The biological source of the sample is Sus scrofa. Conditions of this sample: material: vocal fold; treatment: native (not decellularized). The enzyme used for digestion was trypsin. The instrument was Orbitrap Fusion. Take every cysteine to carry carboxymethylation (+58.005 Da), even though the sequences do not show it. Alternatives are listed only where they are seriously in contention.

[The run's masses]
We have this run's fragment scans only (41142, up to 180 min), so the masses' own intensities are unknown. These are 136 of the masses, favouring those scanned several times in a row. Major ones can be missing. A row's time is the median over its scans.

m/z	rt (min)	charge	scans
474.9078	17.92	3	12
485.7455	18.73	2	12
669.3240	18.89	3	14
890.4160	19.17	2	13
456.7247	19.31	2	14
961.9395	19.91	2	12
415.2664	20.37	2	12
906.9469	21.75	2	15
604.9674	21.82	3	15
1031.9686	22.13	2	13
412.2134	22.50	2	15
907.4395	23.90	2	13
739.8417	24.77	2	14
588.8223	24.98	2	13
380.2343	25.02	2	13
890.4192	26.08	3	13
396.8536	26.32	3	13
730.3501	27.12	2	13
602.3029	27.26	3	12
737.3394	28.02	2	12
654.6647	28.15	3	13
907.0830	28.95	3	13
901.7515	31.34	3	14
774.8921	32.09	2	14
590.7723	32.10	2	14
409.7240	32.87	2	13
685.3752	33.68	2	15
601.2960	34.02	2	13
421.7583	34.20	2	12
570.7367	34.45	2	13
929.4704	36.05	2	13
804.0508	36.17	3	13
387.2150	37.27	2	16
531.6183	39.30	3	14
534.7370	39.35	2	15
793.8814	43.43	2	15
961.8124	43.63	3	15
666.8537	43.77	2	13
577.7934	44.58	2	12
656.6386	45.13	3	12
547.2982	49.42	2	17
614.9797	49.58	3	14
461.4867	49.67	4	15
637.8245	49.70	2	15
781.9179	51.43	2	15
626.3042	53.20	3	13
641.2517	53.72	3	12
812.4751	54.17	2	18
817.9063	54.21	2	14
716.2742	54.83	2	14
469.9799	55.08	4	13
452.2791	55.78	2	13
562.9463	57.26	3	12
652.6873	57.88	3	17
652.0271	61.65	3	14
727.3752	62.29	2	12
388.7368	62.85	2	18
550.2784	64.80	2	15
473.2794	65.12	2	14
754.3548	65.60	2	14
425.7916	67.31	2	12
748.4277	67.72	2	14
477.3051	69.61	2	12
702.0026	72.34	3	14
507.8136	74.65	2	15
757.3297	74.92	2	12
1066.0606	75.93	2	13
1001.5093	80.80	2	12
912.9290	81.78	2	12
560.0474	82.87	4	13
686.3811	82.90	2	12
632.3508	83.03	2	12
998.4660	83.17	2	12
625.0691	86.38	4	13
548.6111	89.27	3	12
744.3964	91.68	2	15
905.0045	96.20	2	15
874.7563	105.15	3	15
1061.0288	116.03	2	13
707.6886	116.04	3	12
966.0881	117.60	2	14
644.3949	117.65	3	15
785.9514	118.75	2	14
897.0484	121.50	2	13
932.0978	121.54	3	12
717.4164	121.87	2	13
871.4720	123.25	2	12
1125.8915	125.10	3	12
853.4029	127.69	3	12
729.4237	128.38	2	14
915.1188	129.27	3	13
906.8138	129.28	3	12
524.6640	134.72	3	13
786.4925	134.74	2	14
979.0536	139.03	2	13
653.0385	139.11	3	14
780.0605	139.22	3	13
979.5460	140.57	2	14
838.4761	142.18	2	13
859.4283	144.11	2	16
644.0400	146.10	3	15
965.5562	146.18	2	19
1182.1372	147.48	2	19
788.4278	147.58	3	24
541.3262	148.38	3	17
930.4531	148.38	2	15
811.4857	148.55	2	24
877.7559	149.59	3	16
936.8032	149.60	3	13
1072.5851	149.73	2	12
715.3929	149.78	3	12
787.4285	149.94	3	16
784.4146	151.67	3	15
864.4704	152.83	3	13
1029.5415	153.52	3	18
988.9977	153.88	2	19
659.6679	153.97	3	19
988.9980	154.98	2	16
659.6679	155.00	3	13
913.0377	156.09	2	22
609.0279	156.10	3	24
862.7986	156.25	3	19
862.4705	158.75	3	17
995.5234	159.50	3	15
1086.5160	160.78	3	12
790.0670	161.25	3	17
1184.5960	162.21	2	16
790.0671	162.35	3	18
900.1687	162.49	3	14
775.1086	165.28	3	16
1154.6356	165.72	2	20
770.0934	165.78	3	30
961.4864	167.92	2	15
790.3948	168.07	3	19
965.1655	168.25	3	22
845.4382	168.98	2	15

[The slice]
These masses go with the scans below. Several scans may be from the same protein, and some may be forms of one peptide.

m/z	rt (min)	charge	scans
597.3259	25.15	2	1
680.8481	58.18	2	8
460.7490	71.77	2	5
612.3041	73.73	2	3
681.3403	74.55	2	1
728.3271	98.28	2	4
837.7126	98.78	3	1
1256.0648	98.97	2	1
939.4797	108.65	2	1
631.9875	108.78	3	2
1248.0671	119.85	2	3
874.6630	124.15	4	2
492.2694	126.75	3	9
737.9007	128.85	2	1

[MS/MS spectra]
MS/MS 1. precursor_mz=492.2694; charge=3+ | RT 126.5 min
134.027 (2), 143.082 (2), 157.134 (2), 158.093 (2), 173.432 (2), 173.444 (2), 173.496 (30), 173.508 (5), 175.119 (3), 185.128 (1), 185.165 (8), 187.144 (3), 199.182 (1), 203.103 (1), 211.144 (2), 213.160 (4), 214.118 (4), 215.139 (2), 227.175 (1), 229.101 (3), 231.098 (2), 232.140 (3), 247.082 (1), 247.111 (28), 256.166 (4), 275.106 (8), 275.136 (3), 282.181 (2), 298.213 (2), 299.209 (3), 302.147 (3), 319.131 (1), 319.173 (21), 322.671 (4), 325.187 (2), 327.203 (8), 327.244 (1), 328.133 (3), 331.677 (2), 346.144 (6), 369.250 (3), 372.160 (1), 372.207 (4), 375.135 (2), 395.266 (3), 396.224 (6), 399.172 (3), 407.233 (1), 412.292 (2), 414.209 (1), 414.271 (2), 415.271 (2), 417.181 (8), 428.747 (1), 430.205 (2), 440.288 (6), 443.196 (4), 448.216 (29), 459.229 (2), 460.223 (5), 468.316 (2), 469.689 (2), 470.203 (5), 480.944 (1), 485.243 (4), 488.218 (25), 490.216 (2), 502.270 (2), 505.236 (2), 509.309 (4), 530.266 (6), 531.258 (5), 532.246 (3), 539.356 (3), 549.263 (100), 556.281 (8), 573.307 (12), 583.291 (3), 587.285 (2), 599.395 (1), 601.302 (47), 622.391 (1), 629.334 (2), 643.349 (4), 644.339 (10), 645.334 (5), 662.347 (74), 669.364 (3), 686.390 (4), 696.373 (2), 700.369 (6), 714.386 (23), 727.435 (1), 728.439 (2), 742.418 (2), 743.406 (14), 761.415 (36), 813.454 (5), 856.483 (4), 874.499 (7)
Candidates:
1) CLAAALIVLTESGR, confident
Peak labels: [(134.027, "a_1"), (143.082, "AA internal"), (157.134, "LA-CO internal"), (158.093, "y_1-NH3"), (175.119, "y_1"), (185.128, "LA internal"), (185.165, "IV-CO internal"), (187.144, "LT-CO internal"), (199.182, "LI-CO internal"), (203.103, "TE-CO internal"), (213.160, "IV internal"), (214.118, "AAA internal"), (215.139, "LT internal"), (227.175, "LI internal"), (231.098, "TE internal"), (232.140, "y_2"), (247.111, "a_2"), (256.166, "LAA internal"), (275.106, "b_2"), (275.136, "y_5^2"), (298.213, "ALI internal"), (302.147, "y_3-NH3"), (319.173, "y_3"), (322.671, "y_6-H2O^2"), (327.203, "LAAA internal"), (328.133, "b_3-H2O"), (331.677, "y_6^2"), (346.144, "b_3"), (369.250, "AALI internal"), (372.207, "y_7-H2O^2"), (399.172, "b_4-H2O"), (417.181, "b_4"), (428.747, "y_8-H2O^2"), (430.205, "y_4-H2O"), (448.216, "y_4"), (460.223, "a_5"), (470.203, "b_5-H2O"), (488.218, "b_5"), (531.258, "y_5-H2O"), (549.263, "y_5"), (573.307, "a_6"), (583.291, "b_6-H2O"), (601.302, "b_6"), (644.339, "y_6-H2O"), (662.347, "y_6"), (686.390, "a_7"), (696.373, "b_7-H2O"), (714.386, "b_7"), (743.406, "y_7-H2O"), (761.415, "y_7"), (813.454, "b_8"), (856.483, "y_8-H2O"), (874.499, "y_8")]

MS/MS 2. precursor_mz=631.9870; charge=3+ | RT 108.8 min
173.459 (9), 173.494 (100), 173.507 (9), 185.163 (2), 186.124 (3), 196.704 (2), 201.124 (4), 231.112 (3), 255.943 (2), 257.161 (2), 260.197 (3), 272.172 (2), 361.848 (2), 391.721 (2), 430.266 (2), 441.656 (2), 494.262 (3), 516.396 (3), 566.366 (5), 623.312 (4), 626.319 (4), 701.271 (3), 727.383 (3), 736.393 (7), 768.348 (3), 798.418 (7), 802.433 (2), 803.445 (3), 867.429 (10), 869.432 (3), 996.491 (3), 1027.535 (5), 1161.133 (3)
Candidates:
1) AGKPVICATQMLESM[Oxidation]IK, confident
Peak labels: [(257.161, "b_3"), (260.197, "y_2"), (430.266, "y_4-CH4SO"), (494.262, "y_4"), (566.366, "b_6"), (623.312, "y_5"), (626.319, "parent-NH3^3"), (727.383, "b_7"), (736.393, "y_6"), (798.418, "b_8"), (867.429, "y_7"), (1027.535, "b_10")]

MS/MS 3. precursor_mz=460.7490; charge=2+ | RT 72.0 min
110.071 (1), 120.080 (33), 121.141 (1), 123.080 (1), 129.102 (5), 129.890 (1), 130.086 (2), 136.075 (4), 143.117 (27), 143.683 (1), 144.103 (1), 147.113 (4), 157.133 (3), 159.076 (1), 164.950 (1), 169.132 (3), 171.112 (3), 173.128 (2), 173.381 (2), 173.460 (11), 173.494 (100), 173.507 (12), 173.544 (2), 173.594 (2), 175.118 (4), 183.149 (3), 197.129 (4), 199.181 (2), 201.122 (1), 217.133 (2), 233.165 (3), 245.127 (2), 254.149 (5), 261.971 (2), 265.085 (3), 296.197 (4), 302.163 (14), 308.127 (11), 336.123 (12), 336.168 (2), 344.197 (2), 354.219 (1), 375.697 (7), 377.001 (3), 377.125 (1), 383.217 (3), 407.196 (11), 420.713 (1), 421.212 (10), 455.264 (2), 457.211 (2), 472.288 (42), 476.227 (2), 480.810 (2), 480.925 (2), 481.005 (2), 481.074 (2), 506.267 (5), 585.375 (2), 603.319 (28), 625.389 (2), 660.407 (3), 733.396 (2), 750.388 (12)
Candidates:
1) GIFPVVCK, confident
Peak labels: [(120.080, "immonium F"), (129.102, "y_1-H2O"), (130.086, "y_1-NH3"), (143.117, "a_2"), (147.113, "y_1"), (171.112, "b_2"), (296.197, "PVV internal"), (302.163, "y_5^2"), (308.127, "y_2"), (344.197, "FPV internal"), (375.697, "y_6^2"), (407.196, "y_3"), (457.211, "PVVC internal"), (506.267, "y_4"), (603.319, "y_5"), (750.388, "y_6")]

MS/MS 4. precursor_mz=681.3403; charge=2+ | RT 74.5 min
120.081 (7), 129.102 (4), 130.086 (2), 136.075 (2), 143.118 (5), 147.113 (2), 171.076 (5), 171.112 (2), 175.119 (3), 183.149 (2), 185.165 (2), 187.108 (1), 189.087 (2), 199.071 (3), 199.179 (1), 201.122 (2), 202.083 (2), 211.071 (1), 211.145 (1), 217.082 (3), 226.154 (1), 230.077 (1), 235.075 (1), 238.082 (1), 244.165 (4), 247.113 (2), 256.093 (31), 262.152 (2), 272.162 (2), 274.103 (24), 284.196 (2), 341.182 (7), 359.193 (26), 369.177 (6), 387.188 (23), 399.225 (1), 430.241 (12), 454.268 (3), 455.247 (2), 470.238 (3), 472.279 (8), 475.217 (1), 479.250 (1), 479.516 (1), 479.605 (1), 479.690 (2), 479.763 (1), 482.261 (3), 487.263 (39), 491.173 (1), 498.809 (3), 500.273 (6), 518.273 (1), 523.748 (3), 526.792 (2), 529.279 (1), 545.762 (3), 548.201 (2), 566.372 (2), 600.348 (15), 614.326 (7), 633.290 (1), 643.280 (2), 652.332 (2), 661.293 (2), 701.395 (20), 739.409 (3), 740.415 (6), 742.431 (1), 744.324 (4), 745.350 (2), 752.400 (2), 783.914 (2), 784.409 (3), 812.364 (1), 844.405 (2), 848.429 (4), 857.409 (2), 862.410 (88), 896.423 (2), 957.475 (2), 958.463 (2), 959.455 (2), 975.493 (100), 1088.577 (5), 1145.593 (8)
Candidates:
1) N[Deamidated]TGIICTIGPASR, confident
Peak labels: [(143.118, "GI-CO internal"), (171.112, "GI internal"), (175.119, "y_1"), (189.087, "a_2"), (199.071, "b_2-H2O"), (217.082, "b_2"), (256.093, "b_3-H2O"), (262.152, "y_2"), (272.162, "TGI internal"), (274.103, "b_3"), (284.196, "GII internal"), (359.193, "a_4"), (369.177, "b_4-H2O"), (387.188, "b_4"), (430.241, "y_4"), (470.238, "y_5-NH3"), (472.279, "a_5"), (479.250, "y_9-H2O^2"), (482.261, "b_5-H2O"), (487.263, "y_5"), (500.273, "b_5"), (600.348, "y_6"), (633.290, "a_6"), (643.280, "b_6-H2O"), (661.293, "b_6"), (701.395, "y_7"), (744.324, "b_7-H2O"), (844.405, "y_8-H2O"), (857.409, "b_8-H2O"), (862.410, "y_8"), (957.475, "y_9-H2O"), (958.463, "y_9-NH3"), (975.493, "y_9"), (1088.577, "y_10"), (1145.593, "y_11")]

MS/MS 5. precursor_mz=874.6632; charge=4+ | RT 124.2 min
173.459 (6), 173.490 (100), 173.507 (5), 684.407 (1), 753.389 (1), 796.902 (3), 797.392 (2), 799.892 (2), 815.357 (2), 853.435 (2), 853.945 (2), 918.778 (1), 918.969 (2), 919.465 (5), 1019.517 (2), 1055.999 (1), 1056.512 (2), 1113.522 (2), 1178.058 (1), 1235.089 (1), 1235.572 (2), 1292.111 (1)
Candidates:
1) AEGSDVANAVLDGADCIMLSGETAKGDYPLEAVR, fairly confident
Peak labels: [(684.407, "y_6"), (753.389, "y_14^2"), (796.902, "y_15^2"), (815.357, "b_9"), (853.435, "y_16^2"), (918.969, "y_17^2"), (919.465, "y_17^2 13C"), (1019.517, "y_9"), (1055.999, "y_19^2"), (1113.522, "y_20^2"), (1235.089, "y_23^2")]

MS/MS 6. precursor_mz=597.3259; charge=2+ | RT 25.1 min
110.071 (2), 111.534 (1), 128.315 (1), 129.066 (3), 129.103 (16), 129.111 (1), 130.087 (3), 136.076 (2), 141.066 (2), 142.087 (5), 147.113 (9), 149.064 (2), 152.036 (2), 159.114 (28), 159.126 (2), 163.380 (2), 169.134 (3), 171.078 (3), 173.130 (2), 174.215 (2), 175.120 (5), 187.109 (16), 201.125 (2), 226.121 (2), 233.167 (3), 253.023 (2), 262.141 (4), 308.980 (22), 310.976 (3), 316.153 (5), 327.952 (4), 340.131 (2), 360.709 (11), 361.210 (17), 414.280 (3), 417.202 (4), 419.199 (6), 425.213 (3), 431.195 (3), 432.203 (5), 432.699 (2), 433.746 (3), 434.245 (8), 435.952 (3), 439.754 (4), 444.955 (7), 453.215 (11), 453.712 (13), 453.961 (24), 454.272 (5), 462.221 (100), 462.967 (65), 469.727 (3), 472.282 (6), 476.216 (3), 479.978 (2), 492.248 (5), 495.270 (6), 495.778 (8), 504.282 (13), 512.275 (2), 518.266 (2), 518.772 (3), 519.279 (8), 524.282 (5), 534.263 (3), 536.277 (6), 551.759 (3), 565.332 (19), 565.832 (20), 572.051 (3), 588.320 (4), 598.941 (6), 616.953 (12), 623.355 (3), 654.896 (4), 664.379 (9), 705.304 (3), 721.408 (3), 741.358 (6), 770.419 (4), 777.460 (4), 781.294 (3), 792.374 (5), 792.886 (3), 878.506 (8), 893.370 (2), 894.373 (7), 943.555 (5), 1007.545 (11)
Candidates:
1) SVETLKEM[Oxidation]IK, confident
Peak labels: [(129.103, "y_1-H2O"), (130.087, "y_1-NH3"), (147.113, "y_1"), (159.114, "a_2"), (187.109, "b_2"), (316.153, "b_3"), (417.202, "b_4"), (439.754, "y_7^2"), (472.282, "y_4-CH4SO"), (495.270, "y_8-H2O^2"), (504.282, "y_8^2"), (512.275, "b_5-H2O"), (518.266, "y_4-H2O"), (524.282, "b_9^2"), (536.277, "y_4"), (565.332, "parent-CH4SO^2"), (565.832, "parent-CH4SO^2 13C"), (588.320, "parent-H2O^2"), (664.379, "y_5"), (777.460, "y_6"), (878.506, "y_7"), (943.555, "y_8-CH4SO"), (1007.545, "y_8")]

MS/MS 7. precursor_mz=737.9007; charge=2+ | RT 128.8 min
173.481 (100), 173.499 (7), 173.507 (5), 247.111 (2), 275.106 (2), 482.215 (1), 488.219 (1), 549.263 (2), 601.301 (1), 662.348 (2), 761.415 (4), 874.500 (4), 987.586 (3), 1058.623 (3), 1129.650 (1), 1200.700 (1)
Same neutral mass as scan 1, at another charge, but 2 min later. Shared peaks include scan 1's b_2, b_5, b_6, y_5, y_6, y_7 and y_8.
Candidates:
1) CLAAALIVLTESGR, confident
Peak labels: [(247.111, "a_2"), (275.106, "b_2"), (488.219, "b_5"), (549.263, "y_5"), (601.301, "b_6"), (662.348, "y_6"), (761.415, "y_7"), (874.500, "y_8"), (987.586, "y_9"), (1058.623, "y_10"), (1129.650, "y_11"), (1200.700, "y_12")]

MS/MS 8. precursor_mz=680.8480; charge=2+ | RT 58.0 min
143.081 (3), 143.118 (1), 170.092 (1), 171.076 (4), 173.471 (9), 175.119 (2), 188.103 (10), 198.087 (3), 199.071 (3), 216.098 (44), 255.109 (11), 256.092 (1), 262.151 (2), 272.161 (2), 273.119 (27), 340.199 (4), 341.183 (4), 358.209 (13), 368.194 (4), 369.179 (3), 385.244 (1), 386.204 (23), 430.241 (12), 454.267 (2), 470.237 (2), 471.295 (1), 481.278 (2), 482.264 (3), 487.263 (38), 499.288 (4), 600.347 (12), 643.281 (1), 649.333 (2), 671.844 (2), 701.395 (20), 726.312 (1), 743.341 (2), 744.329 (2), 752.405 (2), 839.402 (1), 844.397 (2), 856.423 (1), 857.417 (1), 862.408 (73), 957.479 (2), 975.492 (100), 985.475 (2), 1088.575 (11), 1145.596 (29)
Relative to scan 4, the neutral mass is about 0.98 Da lighter. Recurring here: that scan's y_4, y_5, y_6, y_7, y_8, y_9, y_10 and y_11. Moved by the same mass: that scan's b_2 to 216.098, b_3 to 273.119, b_4 to 386.204, b_5 to 499.288.
Candidates:
1) NTGIICTIGPASR, confident
Peak labels: [(175.119, "y_1"), (188.103, "a_2"), (198.087, "b_2-H2O"), (199.071, "b_2-NH3"), (216.098, "b_2"), (255.109, "b_3-H2O"), (256.092, "b_3-NH3"), (262.151, "y_2"), (272.161, "TGI internal"), (273.119, "b_3"), (358.209, "a_4"), (368.194, "b_4-H2O"), (369.179, "b_4-NH3"), (385.244, "TGII internal"), (386.204, "b_4"), (430.241, "y_4"), (470.237, "y_5-NH3"), (471.295, "a_5"), (481.278, "b_5-H2O"), (482.264, "b_5-NH3"), (487.263, "y_5"), (499.288, "b_5"), (600.347, "y_6"), (643.281, "b_6-NH3"), (671.844, "parent-H2O^2"), (701.395, "y_7"), (743.341, "b_7-H2O"), (744.329, "b_7-NH3"), (844.397, "y_8-H2O"), (856.423, "b_8-H2O"), (862.408, "y_8"), (957.479, "y_9-H2O"), (975.492, "y_9"), (1088.575, "y_10"), (1145.596, "y_11")]

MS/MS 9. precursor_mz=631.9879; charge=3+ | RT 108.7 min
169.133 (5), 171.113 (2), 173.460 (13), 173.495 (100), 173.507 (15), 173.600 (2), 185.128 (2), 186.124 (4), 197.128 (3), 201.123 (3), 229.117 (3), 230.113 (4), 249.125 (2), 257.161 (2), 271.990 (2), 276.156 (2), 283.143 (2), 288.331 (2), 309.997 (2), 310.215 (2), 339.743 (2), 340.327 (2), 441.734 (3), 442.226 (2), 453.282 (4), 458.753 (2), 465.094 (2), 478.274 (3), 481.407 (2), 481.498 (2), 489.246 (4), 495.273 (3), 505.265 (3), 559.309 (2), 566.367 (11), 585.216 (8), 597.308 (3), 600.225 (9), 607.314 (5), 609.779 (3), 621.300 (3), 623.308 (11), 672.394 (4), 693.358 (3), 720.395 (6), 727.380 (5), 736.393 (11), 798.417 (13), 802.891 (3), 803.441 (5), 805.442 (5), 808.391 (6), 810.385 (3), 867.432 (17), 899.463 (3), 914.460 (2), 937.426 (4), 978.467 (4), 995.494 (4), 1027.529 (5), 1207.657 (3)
The same precursor as scan 2 and at about the same time. A modification may sit on another residue here, which would move the fragments between the two sites. Recurring here: scan 2's b_3, b_6, b_7, b_8, b_10 and y_7.
Candidates:
1) AGKPVICATQM[Oxidation]LESMIK, tentative
2) AGKPVICATQMLESM[Oxidation]IK, tentative
Peak labels (top candidate): [(257.161, "b_3"), (310.215, "PVI internal"), (453.282, "b_5"), (478.274, "y_4"), (489.246, "y_8-H2O^2"), (505.265, "b_10-H2O^2"), (566.367, "b_6"), (607.314, "y_5"), (720.395, "y_6"), (727.380, "b_7"), (798.417, "b_8"), (867.432, "y_7"), (899.463, "b_9"), (978.467, "y_8-NH3"), (995.494, "y_8"), (1027.529, "b_10")]

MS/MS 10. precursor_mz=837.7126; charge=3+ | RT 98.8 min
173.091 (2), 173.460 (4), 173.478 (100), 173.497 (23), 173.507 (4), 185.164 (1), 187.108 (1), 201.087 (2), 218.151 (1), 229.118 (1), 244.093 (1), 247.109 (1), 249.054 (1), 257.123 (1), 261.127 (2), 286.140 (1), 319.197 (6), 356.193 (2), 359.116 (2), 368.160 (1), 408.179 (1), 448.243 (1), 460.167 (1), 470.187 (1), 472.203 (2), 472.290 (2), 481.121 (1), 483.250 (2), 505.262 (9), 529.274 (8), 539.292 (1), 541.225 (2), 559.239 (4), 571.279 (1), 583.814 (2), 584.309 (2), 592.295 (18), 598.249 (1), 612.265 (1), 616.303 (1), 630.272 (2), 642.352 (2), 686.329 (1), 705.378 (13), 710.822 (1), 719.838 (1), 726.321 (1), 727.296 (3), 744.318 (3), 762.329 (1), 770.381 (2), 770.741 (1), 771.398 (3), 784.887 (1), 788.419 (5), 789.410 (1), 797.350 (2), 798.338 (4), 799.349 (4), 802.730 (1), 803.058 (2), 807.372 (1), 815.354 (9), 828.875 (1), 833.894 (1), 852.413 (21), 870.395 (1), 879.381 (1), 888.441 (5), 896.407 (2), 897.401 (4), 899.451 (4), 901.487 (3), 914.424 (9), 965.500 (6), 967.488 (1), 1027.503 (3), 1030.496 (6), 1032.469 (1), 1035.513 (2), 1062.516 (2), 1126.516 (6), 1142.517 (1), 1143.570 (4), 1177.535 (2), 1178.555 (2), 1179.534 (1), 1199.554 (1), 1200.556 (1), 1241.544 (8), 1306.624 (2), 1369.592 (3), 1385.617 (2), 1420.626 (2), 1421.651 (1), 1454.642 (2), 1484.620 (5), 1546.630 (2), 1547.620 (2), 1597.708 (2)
Candidates:
1) AEGSDVANAVLDGADCIM[Oxidation]LSGETAK, confident
Peak labels: [(173.091, "a_2"), (201.087, "b_2"), (218.151, "y_2"), (244.093, "DGA internal"), (257.123, "ANA internal"), (286.140, "DVA internal"), (319.197, "y_3"), (356.193, "VANA internal"), (448.243, "y_4"), (460.167, "b_5"), (483.250, "y_9^2"), (505.262, "y_5"), (541.225, "b_6-H2O"), (559.239, "b_6"), (592.295, "y_6"), (612.265, "b_7-H2O"), (630.272, "b_7"), (705.378, "y_7"), (727.296, "b_8-NH3"), (744.318, "b_8"), (788.419, "y_8-CH4SO"), (797.350, "b_9-H2O"), (798.338, "b_9-NH3"), (799.349, "y_15^2"), (815.354, "b_9"), (852.413, "y_8"), (896.407, "b_10-H2O"), (897.401, "b_10-NH3"), (914.424, "b_10"), (965.500, "y_9"), (1027.503, "b_11"), (1062.516, "y_10-CH4SO"), (1126.516, "y_10"), (1142.517, "b_12"), (1177.535, "y_11-CH4SO"), (1199.554, "b_13"), (1200.556, "b_13 13C"), (1241.544, "y_11"), (1369.592, "y_13"), (1385.617, "b_15"), (1420.626, "y_14-CH4SO"), (1484.620, "y_14"), (1546.630, "b_16"), (1597.708, "y_15")]

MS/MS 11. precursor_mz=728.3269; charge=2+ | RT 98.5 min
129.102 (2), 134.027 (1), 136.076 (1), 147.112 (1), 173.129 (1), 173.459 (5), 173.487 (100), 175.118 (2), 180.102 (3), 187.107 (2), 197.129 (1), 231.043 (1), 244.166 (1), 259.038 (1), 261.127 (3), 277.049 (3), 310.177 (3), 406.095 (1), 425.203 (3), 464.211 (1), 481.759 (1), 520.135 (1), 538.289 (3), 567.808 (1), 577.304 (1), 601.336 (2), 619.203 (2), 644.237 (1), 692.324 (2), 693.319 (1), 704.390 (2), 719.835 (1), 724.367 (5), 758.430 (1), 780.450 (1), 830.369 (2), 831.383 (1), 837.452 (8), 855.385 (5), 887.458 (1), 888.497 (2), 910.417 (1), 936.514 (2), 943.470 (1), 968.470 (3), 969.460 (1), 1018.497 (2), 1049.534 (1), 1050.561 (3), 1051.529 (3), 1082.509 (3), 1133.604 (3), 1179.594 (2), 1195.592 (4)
Candidates:
1) CDENVLWLDYK, confident
Peak labels: [(129.102, "y_1-H2O"), (134.027, "a_1"), (136.076, "immonium Y"), (147.112, "y_1"), (259.038, "b_2-H2O"), (277.049, "b_2"), (310.177, "y_2"), (406.095, "b_3"), (425.203, "y_3"), (520.135, "b_4"), (538.289, "y_4"), (619.203, "b_5"), (724.367, "y_5"), (837.452, "y_6"), (936.514, "y_7"), (1050.561, "y_8")]

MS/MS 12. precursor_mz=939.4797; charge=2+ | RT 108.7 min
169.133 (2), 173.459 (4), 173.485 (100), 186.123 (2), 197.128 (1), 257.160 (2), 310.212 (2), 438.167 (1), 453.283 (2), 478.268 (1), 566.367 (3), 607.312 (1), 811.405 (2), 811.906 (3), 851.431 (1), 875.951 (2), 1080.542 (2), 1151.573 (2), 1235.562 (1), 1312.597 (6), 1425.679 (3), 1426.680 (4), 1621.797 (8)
Relative to scan 2, this peptide measures about 15.99 Da lighter. Recurring here: scan 2's b_3 and b_6. Moved by the same mass: that scan's y_4 to 478.268, y_5 to 607.312, y_7 to 851.431.
Candidates:
1) AGKPVICATQMLESMIK, confident
Peak labels: [(257.160, "b_3"), (310.212, "PVI internal"), (453.283, "b_5"), (478.268, "y_4"), (566.367, "b_6"), (607.312, "y_5"), (811.405, "y_14^2"), (811.906, "y_14^2 13C"), (851.431, "y_7"), (1080.542, "y_9"), (1151.573, "y_10"), (1312.597, "y_11"), (1425.679, "y_12"), (1426.680, "y_12 13C"), (1621.797, "y_14")]

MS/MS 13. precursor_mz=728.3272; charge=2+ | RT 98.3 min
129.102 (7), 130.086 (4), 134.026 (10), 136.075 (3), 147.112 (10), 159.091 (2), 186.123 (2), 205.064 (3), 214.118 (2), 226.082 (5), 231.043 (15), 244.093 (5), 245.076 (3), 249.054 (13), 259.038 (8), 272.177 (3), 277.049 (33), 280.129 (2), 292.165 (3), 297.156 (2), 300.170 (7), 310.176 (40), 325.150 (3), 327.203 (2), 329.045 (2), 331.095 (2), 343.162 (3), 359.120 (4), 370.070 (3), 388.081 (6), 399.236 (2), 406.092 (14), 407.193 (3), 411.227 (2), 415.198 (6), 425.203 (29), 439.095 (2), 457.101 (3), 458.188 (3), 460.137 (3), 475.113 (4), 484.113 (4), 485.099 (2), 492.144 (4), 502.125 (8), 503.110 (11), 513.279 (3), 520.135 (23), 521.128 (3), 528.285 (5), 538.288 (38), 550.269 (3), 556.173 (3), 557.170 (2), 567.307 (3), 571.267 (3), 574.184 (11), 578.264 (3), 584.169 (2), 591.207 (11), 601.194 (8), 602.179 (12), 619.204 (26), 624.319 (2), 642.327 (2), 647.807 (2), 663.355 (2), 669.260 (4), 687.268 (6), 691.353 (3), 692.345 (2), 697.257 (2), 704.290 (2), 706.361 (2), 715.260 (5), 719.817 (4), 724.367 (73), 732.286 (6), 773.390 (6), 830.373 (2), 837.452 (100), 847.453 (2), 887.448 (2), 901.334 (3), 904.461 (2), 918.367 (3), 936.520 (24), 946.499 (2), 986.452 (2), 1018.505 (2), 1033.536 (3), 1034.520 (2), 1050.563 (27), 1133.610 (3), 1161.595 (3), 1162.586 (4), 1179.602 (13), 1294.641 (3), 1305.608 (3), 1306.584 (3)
The same precursor as scan 11 and at about the same time. The peaks in common include that scan's y_1, y_2, y_3, y_4, y_5, y_6, y_7 and y_8.
Candidates:
1) CDENVLWLDYK, confident
Peak labels: [(129.102, "y_1-H2O"), (130.086, "y_1-NH3"), (134.026, "a_1"), (136.075, "immonium Y"), (147.112, "y_1"), (159.091, "immonium W"), (186.123, "NV-CO internal"), (214.118, "NV internal"), (226.082, "EN-H2O internal"), (244.093, "EN internal"), (245.076, "DE internal"), (249.054, "a_2"), (259.038, "b_2-H2O"), (272.177, "LW-CO internal"), (277.049, "b_2"), (292.165, "y_2-H2O"), (300.170, "LW internal"), (310.176, "y_2"), (325.150, "ENV-H2O internal"), (327.203, "NVL internal"), (343.162, "ENV internal"), (359.120, "DEN internal"), (388.081, "b_3-H2O"), (399.236, "VLW internal"), (406.092, "b_3"), (407.193, "y_3-H2O"), (415.198, "WLD internal"), (425.203, "y_3"), (458.188, "DENV internal"), (492.144, "a_4"), (502.125, "b_4-H2O"), (503.110, "b_4-NH3"), (513.279, "NVLW internal"), (520.135, "b_4"), (528.285, "LWLD internal"), (538.288, "y_4"), (578.264, "WLDY internal"), (591.207, "a_5"), (601.194, "b_5-H2O"), (602.179, "b_5-NH3"), (619.204, "b_5"), (704.290, "a_6"), (706.361, "y_5-H2O"), (715.260, "b_6-NH3"), (719.817, "parent-NH3^2"), (724.367, "y_5"), (732.286, "b_6"), (837.452, "y_6"), (901.334, "b_7-NH3"), (918.367, "b_7"), (936.520, "y_7"), (1033.536, "y_8-NH3"), (1050.563, "y_8"), (1161.595, "y_9-H2O"), (1162.586, "y_9-NH3"), (1179.602, "y_9"), (1294.641, "y_10")]

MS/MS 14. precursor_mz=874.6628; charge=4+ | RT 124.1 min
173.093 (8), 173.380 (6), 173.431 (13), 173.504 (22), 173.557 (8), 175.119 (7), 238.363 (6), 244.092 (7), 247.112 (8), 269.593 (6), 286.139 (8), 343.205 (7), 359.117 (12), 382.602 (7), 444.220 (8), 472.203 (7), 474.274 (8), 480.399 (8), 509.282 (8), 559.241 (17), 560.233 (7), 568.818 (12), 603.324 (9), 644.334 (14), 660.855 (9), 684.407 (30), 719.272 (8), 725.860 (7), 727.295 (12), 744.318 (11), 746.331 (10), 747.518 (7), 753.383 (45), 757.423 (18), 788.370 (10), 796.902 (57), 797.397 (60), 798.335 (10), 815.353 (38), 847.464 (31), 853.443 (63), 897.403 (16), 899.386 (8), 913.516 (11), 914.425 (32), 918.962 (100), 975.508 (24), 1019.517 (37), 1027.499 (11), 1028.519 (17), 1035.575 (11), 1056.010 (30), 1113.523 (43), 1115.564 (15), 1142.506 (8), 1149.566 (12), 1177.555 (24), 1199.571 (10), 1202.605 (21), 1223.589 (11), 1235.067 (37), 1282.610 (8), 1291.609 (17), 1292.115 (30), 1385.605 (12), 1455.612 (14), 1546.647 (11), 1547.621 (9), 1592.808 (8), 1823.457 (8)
Same precursor as scan 5 and at about the same time. Recurring here: scan 5's y_9, y_14^2, y_15^2, y_16^2, y_17^2, y_19^2, y_20^2 and y_23^2.
Candidates:
1) AEGSDVANAVLDGADCIMLSGETAKGDYPLEAVR, confident
Peak labels: [(173.093, "a_2"), (175.119, "y_1"), (244.092, "DGA internal"), (286.139, "DVA internal"), (359.117, "DGAD internal"), (474.274, "y_4"), (559.241, "b_6"), (684.407, "y_6"), (727.295, "b_8-NH3"), (744.318, "b_8"), (753.383, "y_14^2"), (796.902, "y_15^2"), (797.397, "y_15^2 13C"), (798.335, "b_9-NH3"), (815.353, "b_9"), (847.464, "y_7"), (853.443, "y_16^2"), (897.403, "b_10-NH3"), (914.425, "b_10"), (918.962, "y_17^2"), (975.508, "y_18^2"), (1019.517, "y_9"), (1027.499, "b_11"), (1056.010, "y_19^2"), (1113.523, "y_20^2"), (1177.555, "y_22^2"), (1199.571, "b_13"), (1235.067, "y_23^2"), (1282.610, "y_24-H2O^2"), (1291.609, "y_24^2"), (1292.115, "y_24^2 13C"), (1385.605, "b_15"), (1546.647, "b_16"), (1592.808, "y_15")]

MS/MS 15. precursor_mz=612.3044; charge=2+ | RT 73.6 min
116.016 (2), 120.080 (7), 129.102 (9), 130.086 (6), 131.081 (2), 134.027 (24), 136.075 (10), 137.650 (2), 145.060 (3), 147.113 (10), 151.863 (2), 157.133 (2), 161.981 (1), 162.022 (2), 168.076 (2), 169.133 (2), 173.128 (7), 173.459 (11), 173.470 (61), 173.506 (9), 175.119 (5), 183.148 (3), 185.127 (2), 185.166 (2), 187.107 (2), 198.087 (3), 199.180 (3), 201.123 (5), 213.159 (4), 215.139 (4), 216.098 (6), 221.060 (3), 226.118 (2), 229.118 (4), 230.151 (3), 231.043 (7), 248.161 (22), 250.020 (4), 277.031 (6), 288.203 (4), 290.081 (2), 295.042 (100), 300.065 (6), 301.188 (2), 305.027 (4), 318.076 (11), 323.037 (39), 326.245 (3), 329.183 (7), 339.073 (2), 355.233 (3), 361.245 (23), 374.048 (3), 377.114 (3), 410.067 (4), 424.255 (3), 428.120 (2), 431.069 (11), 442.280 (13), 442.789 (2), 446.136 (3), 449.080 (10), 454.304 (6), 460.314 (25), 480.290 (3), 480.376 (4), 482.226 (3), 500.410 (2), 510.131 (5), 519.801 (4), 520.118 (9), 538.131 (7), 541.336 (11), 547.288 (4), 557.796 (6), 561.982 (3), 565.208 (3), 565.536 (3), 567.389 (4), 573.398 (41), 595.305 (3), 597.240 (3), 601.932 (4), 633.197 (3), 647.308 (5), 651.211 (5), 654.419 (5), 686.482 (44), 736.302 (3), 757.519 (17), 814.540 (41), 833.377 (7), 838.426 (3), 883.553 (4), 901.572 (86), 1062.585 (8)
Candidates:
1) CCSGAIIVLTK, confident
Peak labels: [(129.102, "y_1-H2O"), (130.086, "y_1-NH3"), (134.027, "a_1"), (145.060, "SG internal"), (147.113, "y_1"), (157.133, "AI-CO internal"), (185.127, "AI internal"), (185.166, "IV-CO internal"), (198.087, "SGA-H2O internal"), (213.159, "IV internal"), (215.139, "LT internal"), (216.098, "SGA internal"), (230.151, "y_2-H2O"), (248.161, "y_2"), (295.042, "a_2"), (305.027, "b_2-H2O"), (323.037, "b_2"), (326.245, "IIV internal"), (329.183, "SGAI internal"), (355.233, "GAII internal"), (361.245, "y_3"), (377.114, "CSGA internal"), (410.067, "b_3"), (442.280, "y_9-H2O^2"), (449.080, "b_4-H2O"), (460.314, "y_4"), (510.131, "a_5"), (520.118, "b_5-H2O"), (538.131, "b_5"), (573.398, "y_5"), (633.197, "b_6-H2O"), (651.211, "b_6"), (686.482, "y_6"), (757.519, "y_7"), (814.540, "y_8"), (901.572, "y_9"), (1062.585, "y_10")]

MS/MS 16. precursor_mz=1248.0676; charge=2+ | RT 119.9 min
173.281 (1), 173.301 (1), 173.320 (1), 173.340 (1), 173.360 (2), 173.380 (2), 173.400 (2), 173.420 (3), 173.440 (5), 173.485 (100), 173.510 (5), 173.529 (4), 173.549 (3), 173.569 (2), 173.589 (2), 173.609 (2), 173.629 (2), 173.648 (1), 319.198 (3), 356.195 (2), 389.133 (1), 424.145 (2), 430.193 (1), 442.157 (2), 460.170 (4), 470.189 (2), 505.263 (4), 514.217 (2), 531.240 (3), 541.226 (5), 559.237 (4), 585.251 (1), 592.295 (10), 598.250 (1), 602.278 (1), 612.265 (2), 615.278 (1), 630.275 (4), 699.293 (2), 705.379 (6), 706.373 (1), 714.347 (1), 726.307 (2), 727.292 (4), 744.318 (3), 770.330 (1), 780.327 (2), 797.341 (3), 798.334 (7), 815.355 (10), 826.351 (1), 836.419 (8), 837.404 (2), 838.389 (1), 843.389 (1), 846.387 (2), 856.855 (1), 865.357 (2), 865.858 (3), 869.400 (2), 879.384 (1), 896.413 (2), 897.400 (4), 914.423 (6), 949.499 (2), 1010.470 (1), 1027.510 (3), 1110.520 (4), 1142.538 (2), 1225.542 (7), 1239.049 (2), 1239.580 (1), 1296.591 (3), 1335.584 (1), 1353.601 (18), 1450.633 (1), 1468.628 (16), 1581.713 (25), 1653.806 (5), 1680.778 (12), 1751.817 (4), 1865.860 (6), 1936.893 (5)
Relative to scan 10, this peptide measures about 16.00 Da lighter. The peaks in common include scan 10's b_9, b_10, b_11, b_12, y_3, y_5, y_6 and y_7. Moved by the same mass: scan 10's y_8 to 836.419, y_9 to 949.499, y_10 to 1110.520, y_11 to 1225.542, y_13 to 1353.601.
Candidates:
1) AEGSDVANAVLDGADCIMLSGETAK, confident
Peak labels: [(319.198, "y_3"), (356.195, "VANA internal"), (389.133, "EGSD internal"), (442.157, "b_5-H2O"), (460.170, "b_5"), (505.263, "y_5"), (531.240, "a_6"), (541.226, "b_6-H2O"), (559.237, "b_6"), (592.295, "y_6"), (602.278, "a_7"), (612.265, "b_7-H2O"), (630.275, "b_7"), (705.379, "y_7"), (726.307, "b_8-H2O"), (727.292, "b_8-NH3"), (744.318, "b_8"), (797.341, "b_9-H2O"), (798.334, "b_9-NH3"), (815.355, "b_9"), (836.419, "y_8"), (896.413, "b_10-H2O"), (897.400, "b_10-NH3"), (914.423, "b_10"), (949.499, "y_9"), (1010.470, "b_11-NH3"), (1027.510, "b_11"), (1110.520, "y_10"), (1142.538, "b_12"), (1225.542, "y_11"), (1239.049, "parent-H2O^2"), (1296.591, "y_12"), (1335.584, "y_13-H2O"), (1353.601, "y_13"), (1450.633, "y_14-H2O"), (1468.628, "y_14"), (1581.713, "y_15"), (1680.778, "y_16"), (1751.817, "y_17"), (1865.860, "y_18"), (1936.893, "y_19")]

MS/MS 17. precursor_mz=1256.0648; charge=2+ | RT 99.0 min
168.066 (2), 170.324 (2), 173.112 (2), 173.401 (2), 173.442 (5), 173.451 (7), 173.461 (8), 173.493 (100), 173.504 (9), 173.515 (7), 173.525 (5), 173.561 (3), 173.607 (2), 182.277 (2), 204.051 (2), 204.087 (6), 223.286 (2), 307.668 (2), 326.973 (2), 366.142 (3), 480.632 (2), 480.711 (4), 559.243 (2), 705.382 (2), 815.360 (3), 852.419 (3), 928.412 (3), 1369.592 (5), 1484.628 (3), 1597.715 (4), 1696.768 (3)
The same neutral mass as scan 10, at another charge and at about the same time. The peaks in common include scan 10's b_6, b_9, y_7, y_8, y_13, y_14 and y_15.
Candidates:
1) AEGSDVANAVLDGADCIM[Oxidation]LSGETAK, fairly confident
Peak labels: [(559.243, "b_6"), (705.382, "y_7"), (815.360, "b_9"), (852.419, "y_8"), (1369.592, "y_13"), (1484.628, "y_14"), (1597.715, "y_15"), (1696.768, "y_16")]

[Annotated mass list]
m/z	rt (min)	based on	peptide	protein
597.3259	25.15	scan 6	SVETLKEM[Oxidation]IK	PKM
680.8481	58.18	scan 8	NTGIICTIGPASR	PKM
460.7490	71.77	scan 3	GIFPVVCK	PKM
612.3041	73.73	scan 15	CCSGAIIVLTK	a variant or close relative of PKM
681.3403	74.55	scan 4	N[Deamidated]TGIICTIGPASR	PKM
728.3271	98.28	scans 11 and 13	CDENVLWLDYK	PKM
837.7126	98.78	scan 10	AEGSDVANAVLDGADCIM[Oxidation]LSGETAK	PKM
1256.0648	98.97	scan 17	AEGSDVANAVLDGADCIM[Oxidation]LSGETAK	PKM
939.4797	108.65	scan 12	AGKPVICATQMLESMIK	PKM
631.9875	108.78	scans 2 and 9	AGKPVICATQMLESM[Oxidation]IK	PKM
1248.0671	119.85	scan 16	AEGSDVANAVLDGADCIMLSGETAK	PKM
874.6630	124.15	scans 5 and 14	AEGSDVANAVLDGADCIMLSGETAKGDYPLEAVR	PKM
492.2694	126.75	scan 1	CLAAALIVLTESGR	PKM
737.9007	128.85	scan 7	CLAAALIVLTESGR	PKM

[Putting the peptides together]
- Scans 1, 2, 3, 4, 5, 6, 7, 8, 9, 10, 11, 12, 13, 14, 15, 16 and 17: 9 peptides of Multifunctional fusion protein (PKM, A0A8D0Y5R0) or of its close relatives.